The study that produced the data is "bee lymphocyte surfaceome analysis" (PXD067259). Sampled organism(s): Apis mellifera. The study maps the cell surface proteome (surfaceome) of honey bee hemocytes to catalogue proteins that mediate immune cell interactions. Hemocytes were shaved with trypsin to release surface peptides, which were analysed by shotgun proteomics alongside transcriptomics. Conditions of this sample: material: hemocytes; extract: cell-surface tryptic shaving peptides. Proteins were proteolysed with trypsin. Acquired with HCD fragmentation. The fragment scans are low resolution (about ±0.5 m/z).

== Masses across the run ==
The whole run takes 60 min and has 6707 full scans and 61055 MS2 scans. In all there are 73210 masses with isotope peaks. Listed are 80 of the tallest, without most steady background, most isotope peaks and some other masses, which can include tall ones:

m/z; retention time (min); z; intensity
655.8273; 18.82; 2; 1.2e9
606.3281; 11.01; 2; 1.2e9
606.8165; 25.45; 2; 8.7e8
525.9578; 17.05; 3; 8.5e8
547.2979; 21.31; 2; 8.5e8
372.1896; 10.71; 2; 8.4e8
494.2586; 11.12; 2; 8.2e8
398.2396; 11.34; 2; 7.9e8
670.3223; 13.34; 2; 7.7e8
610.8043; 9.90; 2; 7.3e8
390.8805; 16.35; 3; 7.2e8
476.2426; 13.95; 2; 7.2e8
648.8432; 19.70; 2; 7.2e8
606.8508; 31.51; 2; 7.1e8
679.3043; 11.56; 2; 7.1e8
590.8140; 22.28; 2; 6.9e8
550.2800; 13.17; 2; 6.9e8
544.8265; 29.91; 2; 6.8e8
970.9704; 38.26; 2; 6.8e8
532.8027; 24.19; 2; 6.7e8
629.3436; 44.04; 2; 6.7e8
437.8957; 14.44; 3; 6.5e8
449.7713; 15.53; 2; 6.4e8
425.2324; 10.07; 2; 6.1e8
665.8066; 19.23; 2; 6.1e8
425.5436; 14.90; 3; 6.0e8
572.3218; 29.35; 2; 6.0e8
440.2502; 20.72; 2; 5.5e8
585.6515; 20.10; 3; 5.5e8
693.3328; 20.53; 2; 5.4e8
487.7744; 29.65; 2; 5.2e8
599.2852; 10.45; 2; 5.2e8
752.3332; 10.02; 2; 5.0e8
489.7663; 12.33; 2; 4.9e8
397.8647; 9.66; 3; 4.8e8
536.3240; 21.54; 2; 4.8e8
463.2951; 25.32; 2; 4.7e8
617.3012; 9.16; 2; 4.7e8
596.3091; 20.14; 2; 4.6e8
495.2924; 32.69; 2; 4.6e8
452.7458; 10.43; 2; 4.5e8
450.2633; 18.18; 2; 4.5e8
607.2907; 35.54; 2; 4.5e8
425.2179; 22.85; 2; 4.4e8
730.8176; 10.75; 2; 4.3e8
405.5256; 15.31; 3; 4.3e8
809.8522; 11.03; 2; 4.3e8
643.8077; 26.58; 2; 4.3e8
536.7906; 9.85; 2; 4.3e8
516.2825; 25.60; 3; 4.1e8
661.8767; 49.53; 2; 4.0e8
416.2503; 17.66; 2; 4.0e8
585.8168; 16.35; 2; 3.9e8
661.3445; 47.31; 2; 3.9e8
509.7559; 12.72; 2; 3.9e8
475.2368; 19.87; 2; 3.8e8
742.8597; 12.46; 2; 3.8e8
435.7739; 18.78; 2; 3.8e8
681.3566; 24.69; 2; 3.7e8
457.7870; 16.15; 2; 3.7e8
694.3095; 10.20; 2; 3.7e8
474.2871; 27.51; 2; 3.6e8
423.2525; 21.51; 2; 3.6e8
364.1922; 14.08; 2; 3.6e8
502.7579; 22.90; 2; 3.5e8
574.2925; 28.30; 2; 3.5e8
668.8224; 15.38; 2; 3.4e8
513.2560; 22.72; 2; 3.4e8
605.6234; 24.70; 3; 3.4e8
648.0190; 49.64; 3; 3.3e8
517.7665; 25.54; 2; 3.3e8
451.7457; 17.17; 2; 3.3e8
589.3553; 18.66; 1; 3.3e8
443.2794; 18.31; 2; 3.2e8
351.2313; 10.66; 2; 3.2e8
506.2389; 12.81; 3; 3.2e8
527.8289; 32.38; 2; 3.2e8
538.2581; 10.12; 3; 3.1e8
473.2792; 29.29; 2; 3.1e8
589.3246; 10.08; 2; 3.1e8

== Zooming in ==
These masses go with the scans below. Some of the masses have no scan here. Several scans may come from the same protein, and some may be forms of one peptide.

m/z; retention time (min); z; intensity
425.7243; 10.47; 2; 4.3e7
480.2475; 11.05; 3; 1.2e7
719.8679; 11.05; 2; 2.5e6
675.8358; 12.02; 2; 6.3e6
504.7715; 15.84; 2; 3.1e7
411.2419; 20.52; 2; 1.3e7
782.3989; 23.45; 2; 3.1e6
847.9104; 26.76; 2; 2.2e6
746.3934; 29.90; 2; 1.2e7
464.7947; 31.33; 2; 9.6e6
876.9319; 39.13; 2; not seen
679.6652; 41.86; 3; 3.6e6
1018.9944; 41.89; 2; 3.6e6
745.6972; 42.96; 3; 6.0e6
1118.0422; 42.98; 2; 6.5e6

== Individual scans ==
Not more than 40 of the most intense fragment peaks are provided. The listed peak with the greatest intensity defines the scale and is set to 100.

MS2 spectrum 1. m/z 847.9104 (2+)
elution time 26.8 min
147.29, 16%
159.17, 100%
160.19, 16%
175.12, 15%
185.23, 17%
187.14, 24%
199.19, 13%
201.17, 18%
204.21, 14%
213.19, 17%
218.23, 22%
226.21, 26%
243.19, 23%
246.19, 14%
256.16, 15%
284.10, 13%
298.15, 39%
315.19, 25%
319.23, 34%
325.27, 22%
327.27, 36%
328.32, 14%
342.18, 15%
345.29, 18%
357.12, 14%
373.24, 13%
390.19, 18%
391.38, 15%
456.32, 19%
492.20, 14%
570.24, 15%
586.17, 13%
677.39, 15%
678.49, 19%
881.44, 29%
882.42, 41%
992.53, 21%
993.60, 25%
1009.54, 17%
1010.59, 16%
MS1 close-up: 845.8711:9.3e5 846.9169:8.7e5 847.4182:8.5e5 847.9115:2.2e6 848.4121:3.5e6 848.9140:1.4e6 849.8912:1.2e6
Identified fragments:
147.29,y1 +K
218.23,y2 +A
319.23,y3 +T
390.19,y4 +A
677.39,y7 +GET
881.44,y9 +GF
1009.54,y10 +Q
345.29,b3 +ASW
201.17,y2-NH3
373.24,y4-NH3
992.53,y10-NH3
327.27,b3-H2O
456.32,b4-NH3
570.24,b5-NH3
First choice: ASWQNVQGFGETATAK [0.99]

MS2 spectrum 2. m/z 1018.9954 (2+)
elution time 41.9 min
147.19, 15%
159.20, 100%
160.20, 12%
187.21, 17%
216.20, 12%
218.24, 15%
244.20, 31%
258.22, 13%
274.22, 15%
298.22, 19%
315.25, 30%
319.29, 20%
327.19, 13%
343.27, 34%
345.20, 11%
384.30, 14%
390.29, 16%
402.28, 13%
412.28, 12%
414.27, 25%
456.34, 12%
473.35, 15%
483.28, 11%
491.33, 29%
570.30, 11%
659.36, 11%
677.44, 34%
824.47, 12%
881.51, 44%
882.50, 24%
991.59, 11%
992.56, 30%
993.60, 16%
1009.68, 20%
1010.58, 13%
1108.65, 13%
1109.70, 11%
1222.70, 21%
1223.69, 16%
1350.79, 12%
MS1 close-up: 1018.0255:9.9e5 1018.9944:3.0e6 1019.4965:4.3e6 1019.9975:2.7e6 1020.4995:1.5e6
Compared with scan 1, the neutral mass is about 342.17 Da heavier. Shared peaks include that scan's y1, y2, y3, y4, y7, y9 and y10.
Identified fragments:
147.19,y1 +K
218.24,y2 +A
319.29,y3 +T
390.29,y4 +A
491.33,y5 +T
677.44,y7 +GE
824.47,y8 +F
881.51,y9 +G
1009.68,y10 +Q
1108.65,y11 +V
1222.70,y12 +N
1350.79,y13 +Q
343.27,b3 +VGW
414.27,b4 +A
991.59,y10-H2O
992.56,y10-NH3
483.28,b5-H2O
315.25,a3
659.36,a6
473.35,a5 or y5-H2O
159.20,immonium W
882.50,y9 13C
993.60,y10-NH3 13C
1109.70,y11 13C
1223.69,y12 13C
First choice: VGWASWQNVQGFGETATAK [0.99]

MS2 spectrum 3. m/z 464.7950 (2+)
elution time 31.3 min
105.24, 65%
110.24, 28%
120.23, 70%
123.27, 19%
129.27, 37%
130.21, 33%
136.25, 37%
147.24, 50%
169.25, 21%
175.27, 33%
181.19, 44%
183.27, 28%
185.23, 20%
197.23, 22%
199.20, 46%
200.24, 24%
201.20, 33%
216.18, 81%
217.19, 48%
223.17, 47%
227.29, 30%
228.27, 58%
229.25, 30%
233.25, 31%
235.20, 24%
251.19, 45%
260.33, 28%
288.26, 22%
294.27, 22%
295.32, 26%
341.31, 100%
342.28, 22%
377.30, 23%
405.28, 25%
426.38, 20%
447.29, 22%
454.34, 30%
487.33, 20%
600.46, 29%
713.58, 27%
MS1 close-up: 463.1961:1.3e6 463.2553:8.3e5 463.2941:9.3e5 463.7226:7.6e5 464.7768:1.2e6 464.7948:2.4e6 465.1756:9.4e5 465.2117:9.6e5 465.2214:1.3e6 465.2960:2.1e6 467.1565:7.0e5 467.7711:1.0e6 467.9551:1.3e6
Identified fragments:
147.24,y1 +K
260.33,y2 +I
487.33,y4 +NL
600.46,y5 +L
713.58,y6 +I
216.18,b2 +SQ
129.27,y1-H2O
First choice: SQILNLIK [0.85]; anything else [0.15]

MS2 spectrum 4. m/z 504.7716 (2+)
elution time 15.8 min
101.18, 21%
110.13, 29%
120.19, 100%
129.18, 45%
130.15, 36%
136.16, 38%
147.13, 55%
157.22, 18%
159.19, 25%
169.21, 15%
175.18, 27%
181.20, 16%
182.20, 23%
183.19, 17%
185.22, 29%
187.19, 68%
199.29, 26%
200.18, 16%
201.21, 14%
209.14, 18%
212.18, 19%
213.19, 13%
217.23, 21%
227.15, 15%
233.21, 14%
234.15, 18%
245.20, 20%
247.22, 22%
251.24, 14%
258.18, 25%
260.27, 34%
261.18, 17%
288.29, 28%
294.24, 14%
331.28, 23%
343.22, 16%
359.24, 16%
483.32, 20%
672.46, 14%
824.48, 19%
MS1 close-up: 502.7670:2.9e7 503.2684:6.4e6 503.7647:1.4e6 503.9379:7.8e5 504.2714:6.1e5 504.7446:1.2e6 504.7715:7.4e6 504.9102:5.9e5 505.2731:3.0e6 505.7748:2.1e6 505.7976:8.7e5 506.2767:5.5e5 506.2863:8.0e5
Identified fragments:
147.13,y1 +K
260.27,y2 +L
331.28,y3 +A
217.23,b2 +ES
129.18,y1-H2O
120.19,immonium F
First choice: ESFNSIALK [0.55]; anything else [0.45]

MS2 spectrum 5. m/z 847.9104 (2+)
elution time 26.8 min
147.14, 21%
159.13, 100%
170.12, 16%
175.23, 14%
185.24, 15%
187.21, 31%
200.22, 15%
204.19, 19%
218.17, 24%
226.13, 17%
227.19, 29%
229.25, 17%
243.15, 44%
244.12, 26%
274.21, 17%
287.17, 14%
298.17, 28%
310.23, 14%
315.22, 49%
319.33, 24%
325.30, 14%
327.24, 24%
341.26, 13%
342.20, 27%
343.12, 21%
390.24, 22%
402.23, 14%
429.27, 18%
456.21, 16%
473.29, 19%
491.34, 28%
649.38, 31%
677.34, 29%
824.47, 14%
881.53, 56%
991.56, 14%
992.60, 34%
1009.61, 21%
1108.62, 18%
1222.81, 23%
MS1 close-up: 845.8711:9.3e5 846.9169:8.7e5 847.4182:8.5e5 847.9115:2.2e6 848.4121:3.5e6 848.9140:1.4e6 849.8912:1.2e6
Same precursor as scan 1 and at about the same time. The peaks in common include that scan's y1, y2, y3, y4, y7, y9 and y10.
Identified fragments:
147.14,y1 +K
218.17,y2 +A
319.33,y3 +T
390.24,y4 +A
491.34,y5 +T
677.34,y7 +GE
824.47,y8 +F
881.53,y9 +G
1009.61,y10 +Q
1108.62,y11 +V
1222.81,y12 +N
473.29,b4
200.22,y2-H2O
991.56,y10-H2O
327.24,b3-H2O
456.21,b4-NH3
First choice: ASWQNVQGFGETATAK [0.99]

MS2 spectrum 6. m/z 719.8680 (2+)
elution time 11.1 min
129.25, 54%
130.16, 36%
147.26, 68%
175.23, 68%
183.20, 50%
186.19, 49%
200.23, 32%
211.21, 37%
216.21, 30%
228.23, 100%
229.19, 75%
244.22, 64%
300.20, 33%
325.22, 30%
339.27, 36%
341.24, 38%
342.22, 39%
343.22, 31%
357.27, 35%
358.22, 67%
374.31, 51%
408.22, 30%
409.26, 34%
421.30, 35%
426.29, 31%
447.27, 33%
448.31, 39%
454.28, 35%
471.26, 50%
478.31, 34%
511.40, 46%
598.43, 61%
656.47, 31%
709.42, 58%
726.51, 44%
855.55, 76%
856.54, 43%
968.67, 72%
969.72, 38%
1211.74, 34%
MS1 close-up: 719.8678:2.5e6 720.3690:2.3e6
Identified fragments:
147.26,y1 +K
374.31,y3 +NI
511.40,y4 +H
598.43,y5 +S
726.51,y6 +Q
855.55,y7 +E
968.67,y8 +L
1211.74,y10 +NE
228.23,b2 +IN
342.22,b3 +N
471.26,b4 +E
129.25,y1-H2O
211.21,b2-NH3
325.22,b3-NH3
454.28,b4-NH3
200.23,a2
856.54,y7 13C
969.72,y8 13C
First choice: INNELEQSHNIK [0.99]

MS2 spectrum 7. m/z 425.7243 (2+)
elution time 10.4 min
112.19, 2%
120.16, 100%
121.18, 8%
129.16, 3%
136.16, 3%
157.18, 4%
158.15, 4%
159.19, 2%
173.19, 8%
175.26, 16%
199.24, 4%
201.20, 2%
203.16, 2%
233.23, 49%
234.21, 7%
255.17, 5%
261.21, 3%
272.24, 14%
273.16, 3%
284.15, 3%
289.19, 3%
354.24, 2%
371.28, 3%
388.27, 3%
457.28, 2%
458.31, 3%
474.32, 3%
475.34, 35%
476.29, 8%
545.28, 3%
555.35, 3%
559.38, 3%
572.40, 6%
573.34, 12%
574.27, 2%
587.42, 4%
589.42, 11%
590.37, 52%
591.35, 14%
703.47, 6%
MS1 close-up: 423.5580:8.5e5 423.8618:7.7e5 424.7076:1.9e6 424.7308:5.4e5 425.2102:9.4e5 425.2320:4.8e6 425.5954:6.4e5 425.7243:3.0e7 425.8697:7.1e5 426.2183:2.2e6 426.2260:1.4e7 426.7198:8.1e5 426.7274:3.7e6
Identified fragments:
590.37,y5
703.47,y6 +L
129.16,y1-H2O
371.28,b3-H2O
458.31,b4-H2O
233.23,a2
573.34,b5-NH3 or y5-NH3
591.35,y5 13C
First choice: FLQSNNK [0.90]

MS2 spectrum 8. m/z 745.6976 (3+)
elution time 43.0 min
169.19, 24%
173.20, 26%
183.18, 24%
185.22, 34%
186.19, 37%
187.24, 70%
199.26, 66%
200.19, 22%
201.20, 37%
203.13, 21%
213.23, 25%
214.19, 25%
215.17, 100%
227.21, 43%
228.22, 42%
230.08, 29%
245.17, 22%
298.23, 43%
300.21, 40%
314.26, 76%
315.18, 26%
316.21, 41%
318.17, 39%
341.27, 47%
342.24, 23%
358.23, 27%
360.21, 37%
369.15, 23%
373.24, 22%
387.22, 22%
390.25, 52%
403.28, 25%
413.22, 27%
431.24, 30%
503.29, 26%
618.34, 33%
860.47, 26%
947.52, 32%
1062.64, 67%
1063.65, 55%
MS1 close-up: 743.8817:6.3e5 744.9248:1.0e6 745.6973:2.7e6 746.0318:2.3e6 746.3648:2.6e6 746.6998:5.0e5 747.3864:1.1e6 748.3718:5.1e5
Identified fragments:
390.25,y3 +NEK
503.29,y4 +I
618.34,y5 +D
860.47,y7 +LE
947.52,y8 +S
1062.64,y9 +D
227.21,b2 +LL
341.27,b3 +N
373.24,y3-NH3
199.26,a2
1063.65,y9 13C
First choice: LLNVNDYNLNDSLEDINEK [0.90]

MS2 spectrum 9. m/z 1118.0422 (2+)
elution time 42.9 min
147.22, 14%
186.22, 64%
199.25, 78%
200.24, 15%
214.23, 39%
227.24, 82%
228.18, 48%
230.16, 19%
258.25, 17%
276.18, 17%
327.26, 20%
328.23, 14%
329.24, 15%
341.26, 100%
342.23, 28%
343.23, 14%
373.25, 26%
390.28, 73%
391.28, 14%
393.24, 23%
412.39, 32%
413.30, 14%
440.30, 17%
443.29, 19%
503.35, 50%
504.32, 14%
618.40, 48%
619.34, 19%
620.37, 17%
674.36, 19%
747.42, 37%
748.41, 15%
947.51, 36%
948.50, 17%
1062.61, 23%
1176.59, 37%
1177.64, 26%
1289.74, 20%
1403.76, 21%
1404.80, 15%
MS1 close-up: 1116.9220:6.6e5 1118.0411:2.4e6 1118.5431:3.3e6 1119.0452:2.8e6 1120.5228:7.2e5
The same neutral mass as scan 8, at another charge and at about the same time. Recurring here: scan 8's b2, b3, y3, y4, y5, y8 and y9.
Identified fragments:
147.22,y1 +K
276.18,y2 +E
390.28,y3 +N
503.35,y4 +I
618.40,y5 +D
747.42,y6 +E
947.51,y8 +SL
1062.61,y9 +D
1176.59,y10 +N
1289.74,y11 +L
1403.76,y12 +N
227.24,b2 +LL
341.26,b3 +N
440.30,b4 +V
258.25,y2-H2O
373.25,y3-NH3
199.25,a2
412.39,a4
391.28,y3 13C
504.32,y4 13C
619.34,y5 13C
748.41,y6 13C
948.50,y8 13C
1177.64,y10 13C
1404.80,y12 13C
First choice: LLNVNDYNLNDSLEDINEK [0.99]

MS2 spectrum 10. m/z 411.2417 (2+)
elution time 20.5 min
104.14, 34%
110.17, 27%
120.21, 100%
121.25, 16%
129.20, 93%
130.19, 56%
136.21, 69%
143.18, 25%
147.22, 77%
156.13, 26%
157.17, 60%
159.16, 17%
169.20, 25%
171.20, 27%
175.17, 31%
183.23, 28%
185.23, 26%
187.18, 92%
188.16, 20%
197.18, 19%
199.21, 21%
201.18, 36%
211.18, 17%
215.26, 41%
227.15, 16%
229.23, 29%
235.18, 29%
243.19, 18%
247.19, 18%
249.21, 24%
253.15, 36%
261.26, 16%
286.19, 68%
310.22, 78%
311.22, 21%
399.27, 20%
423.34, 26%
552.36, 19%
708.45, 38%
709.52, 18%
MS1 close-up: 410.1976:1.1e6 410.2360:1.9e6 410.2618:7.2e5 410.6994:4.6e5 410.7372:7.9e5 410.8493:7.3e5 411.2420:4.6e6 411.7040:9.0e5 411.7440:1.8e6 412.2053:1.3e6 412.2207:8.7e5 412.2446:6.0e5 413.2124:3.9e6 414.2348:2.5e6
Identified fragments:
147.22,y1 +K
310.22,y2 +Y
423.34,y3 +L
552.36,y4 +E
708.45,y6 +GV
171.20,b2 +LG
399.27,b4 +VE
129.20,y1-H2O
143.18,a2
136.21,immonium Y
709.52,y6 13C
First choice: LGVELYK [0.95]

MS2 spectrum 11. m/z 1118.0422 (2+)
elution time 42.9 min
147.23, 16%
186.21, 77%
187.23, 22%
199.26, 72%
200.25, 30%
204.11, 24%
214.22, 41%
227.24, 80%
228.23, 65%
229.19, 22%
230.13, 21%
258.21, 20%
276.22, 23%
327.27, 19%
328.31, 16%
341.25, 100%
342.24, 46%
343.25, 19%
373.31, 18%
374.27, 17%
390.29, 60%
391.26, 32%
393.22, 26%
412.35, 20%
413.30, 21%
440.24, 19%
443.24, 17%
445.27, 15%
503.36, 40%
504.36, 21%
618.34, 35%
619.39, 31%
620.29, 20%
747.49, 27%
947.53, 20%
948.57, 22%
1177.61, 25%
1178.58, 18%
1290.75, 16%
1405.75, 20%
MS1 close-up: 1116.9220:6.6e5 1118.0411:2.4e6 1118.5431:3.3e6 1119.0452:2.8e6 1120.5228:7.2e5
The same precursor as scan 9 and at about the same time. Shared peaks include scan 9's b4, y1, y2, y3, y4, y5, y6 and y8.
Identified fragments:
147.23,y1 +K
276.22,y2 +E
390.29,y3 +N
503.36,y4 +I
618.34,y5 +D
747.49,y6 +E
947.53,y8 +SL
227.24,b2 +LL
341.25,b3 +N
440.24,b4 +V
258.21,y2-H2O
373.31,y3-NH3
199.26,a2
412.35,a4
First choice: LLNVNDYNLNDSLEDINEK [0.99]

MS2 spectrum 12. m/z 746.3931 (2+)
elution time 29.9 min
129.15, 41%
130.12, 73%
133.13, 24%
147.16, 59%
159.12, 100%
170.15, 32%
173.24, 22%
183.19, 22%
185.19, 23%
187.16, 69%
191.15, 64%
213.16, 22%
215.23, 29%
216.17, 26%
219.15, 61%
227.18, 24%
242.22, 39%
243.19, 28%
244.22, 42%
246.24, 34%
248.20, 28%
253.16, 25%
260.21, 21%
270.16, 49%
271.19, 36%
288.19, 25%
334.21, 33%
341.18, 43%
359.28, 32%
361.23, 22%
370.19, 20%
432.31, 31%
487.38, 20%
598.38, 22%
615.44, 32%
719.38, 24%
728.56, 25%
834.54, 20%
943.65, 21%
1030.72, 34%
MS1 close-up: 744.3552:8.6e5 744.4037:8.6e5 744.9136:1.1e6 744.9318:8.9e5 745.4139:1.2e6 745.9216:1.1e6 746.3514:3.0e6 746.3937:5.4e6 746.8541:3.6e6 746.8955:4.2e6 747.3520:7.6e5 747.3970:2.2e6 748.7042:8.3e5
Identified fragments:
147.16,y1 +K
246.24,y2 +V
359.28,y3 +L
487.38,y4 +Q
615.44,y5 +Q
728.56,y6 +I
943.65,y8 +NT
1030.72,y9 +S
219.15,b2 +FA
334.21,b3 +D
129.15,y1-H2O
130.12,y1-NH3
598.38,y5-NH3
191.15,a2
First choice: FADQSNTIQQLVK [0.99]

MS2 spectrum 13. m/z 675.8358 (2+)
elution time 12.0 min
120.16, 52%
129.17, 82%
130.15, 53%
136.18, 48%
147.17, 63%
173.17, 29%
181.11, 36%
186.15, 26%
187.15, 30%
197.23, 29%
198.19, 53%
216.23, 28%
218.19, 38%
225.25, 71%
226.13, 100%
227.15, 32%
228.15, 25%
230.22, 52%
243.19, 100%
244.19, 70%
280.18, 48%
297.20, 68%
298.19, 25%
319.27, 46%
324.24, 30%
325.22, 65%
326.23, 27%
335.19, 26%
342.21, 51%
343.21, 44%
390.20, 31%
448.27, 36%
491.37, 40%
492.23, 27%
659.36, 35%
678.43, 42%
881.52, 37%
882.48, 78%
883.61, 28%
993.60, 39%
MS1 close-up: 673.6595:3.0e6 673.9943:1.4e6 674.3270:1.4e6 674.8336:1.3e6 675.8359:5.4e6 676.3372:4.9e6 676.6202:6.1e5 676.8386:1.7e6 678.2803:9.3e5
Compared with scan 1, this peptide measures about 344.15 Da lighter. The peaks in common include that scan's y1, y2, y3, y4 and y9.
Identified fragments:
147.17,y1 +K
218.19,y2 +A
319.27,y3 +T
390.20,y4 +A
491.37,y5 +T
881.52,y9
243.19,b2 +QN
342.21,b3 +V
129.17,y1-H2O
225.25,b2-H2O
226.13,b2-NH3
324.24,b3-H2O
325.22,b3-NH3
120.16,immonium F
First choice: QNVQGFGETATAK [0.99]

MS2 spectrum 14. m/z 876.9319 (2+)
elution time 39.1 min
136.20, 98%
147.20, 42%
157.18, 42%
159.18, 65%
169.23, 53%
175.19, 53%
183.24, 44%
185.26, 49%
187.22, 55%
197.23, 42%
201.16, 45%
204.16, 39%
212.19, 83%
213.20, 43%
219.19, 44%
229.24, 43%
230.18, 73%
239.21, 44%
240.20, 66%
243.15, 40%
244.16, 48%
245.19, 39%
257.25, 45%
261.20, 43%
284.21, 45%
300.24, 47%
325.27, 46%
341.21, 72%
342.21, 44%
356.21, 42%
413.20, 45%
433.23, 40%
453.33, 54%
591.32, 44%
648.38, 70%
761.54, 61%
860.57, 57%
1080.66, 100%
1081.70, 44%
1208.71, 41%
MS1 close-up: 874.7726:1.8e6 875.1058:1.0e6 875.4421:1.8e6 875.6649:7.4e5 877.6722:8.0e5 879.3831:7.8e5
Identified fragments:
175.19,y1 +R
648.38,y6
761.54,y7 +L
860.57,y8 +V
1080.66,y10 +GY
1208.71,y11 +Q
157.18,y1-H2O
187.22,b2-H2O
284.21,b3-H2O
136.20,immonium Y
1081.70,y10 13C
First choice: GFPNEQGYVLSSIEGR [0.90]

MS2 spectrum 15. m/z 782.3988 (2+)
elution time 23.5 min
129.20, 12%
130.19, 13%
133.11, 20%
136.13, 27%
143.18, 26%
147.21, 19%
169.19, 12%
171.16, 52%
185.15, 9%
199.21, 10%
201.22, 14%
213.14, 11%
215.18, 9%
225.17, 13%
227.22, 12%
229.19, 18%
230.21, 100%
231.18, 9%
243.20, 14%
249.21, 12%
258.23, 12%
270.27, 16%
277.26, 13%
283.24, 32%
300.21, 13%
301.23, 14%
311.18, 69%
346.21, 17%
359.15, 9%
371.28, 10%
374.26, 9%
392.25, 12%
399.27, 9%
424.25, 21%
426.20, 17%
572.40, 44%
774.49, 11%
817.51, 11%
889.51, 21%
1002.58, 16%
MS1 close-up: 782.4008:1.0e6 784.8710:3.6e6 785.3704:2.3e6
Identified fragments:
147.21,y1 +K
346.21,y3 +AQ
572.40,y5 +PE
774.49,y7 +TT
889.51,y8 +D
1002.58,y9 +L
171.16,b2 +VA
270.27,b3 +V
399.27,b4 +E
129.20,y1-H2O
130.19,y1-NH3
258.23,y2-NH3
143.18,a2
371.28,a4
136.13,immonium Y
First choice: VAVEYLDTTPEAQK [0.99]

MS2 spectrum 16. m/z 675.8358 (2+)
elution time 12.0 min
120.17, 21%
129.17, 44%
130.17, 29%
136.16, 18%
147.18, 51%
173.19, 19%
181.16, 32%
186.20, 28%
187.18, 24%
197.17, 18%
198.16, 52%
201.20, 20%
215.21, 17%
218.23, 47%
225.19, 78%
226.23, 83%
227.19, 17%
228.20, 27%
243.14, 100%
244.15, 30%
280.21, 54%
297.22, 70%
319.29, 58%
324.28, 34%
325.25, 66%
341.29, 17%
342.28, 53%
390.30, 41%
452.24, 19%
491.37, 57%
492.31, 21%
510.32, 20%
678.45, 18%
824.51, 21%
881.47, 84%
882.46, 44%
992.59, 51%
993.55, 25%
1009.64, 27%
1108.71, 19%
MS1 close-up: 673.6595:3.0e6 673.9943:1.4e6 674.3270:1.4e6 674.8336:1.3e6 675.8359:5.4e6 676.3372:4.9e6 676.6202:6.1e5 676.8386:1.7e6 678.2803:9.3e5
The same precursor as scan 13 and at about the same time. The peaks in common include scan 13's b2, b3, y1, y2, y3, y4, y5 and y9.
Identified fragments:
147.18,y1 +K
218.23,y2 +A
319.29,y3 +T
390.30,y4 +A
491.37,y5 +T
824.51,y8 +FGE
881.47,y9 +G
1009.64,y10 +Q
1108.71,y11 +V
243.14,b2 +QN
342.28,b3 +V
129.17,y1-H2O
201.20,y2-NH3
225.19,b2-H2O
226.23,b2-NH3
324.28,b3-H2O
325.25,b3-NH3
452.24,b4-H2O
510.32,b5-NH3
215.21,a2
120.17,immonium F
492.31,y5 13C
882.46,y9 13C
First choice: QNVQGFGETATAK [0.99]

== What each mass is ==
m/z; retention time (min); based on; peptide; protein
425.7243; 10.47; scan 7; FLQSNNK; Protein PFC0760c (A0A7M7L5U7)
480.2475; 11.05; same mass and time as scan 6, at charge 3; INNELEQSHNIK; Transcription termination factor 3, mitochondrial (A0A7M7R497)
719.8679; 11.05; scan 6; INNELEQSHNIK; Transcription termination factor 3, mitochondrial (A0A7M7R497)
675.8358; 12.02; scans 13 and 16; QNVQGFGETATAK; Immediate early response 3-interacting protein 1 (A0A7M7FYQ2)
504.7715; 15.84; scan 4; ESFNSIALK (uncertain); Protein PFC0760c (A0A7M7L5U7), if the peptide is right
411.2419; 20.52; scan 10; LGVELYK; Transcription termination factor 3, mitochondrial (A0A7M7R497)
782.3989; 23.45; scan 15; VAVEYLDTTPEAQK; Mitotic checkpoint protein BUB3 (A0A7M7MXU6)
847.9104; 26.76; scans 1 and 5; ASWQNVQGFGETATAK; Immediate early response 3-interacting protein 1 (A0A7M7FYQ2)
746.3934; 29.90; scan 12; FADQSNTIQQLVK; Transcription termination factor 3, mitochondrial (A0A7M7R497)
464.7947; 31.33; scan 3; SQILNLIK; Immediate early response 3-interacting protein 1 (A0A7M7FYQ2)
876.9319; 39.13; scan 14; GFPNEQGYVLSSIEGR; Mitotic checkpoint protein BUB3 (A0A7M7MXU6)
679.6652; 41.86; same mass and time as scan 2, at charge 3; VGWASWQNVQGFGETATAK; Immediate early response 3-interacting protein 1 (A0A7M7FYQ2)
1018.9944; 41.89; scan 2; VGWASWQNVQGFGETATAK; Immediate early response 3-interacting protein 1 (A0A7M7FYQ2)
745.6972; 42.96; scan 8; LLNVNDYNLNDSLEDINEK; Transcription termination factor 3, mitochondrial (A0A7M7R497)
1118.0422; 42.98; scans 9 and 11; LLNVNDYNLNDSLEDINEK; Transcription termination factor 3, mitochondrial (A0A7M7R497)

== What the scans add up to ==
- Scans 1, 2, 3, 5, 13 and 16: 4 peptides of Immediate early response 3-interacting protein 1 (724829, A0A7M7FYQ2). These scans cover residues 31-57 of its 82 residues.
- Scans 6, 8, 9, 10, 11 and 12: 4 peptides of Transcription termination factor 3, mitochondrial (LOC410339, A0A7M7R497). These scans cover residues 85-115 and 143-162 of its 411 residues.
- Scans 14 and 15: 2 peptides of Mitotic checkpoint protein BUB3 (410050, A0A7M7MXU6). These scans cover residues 187-216 of its 326 residues.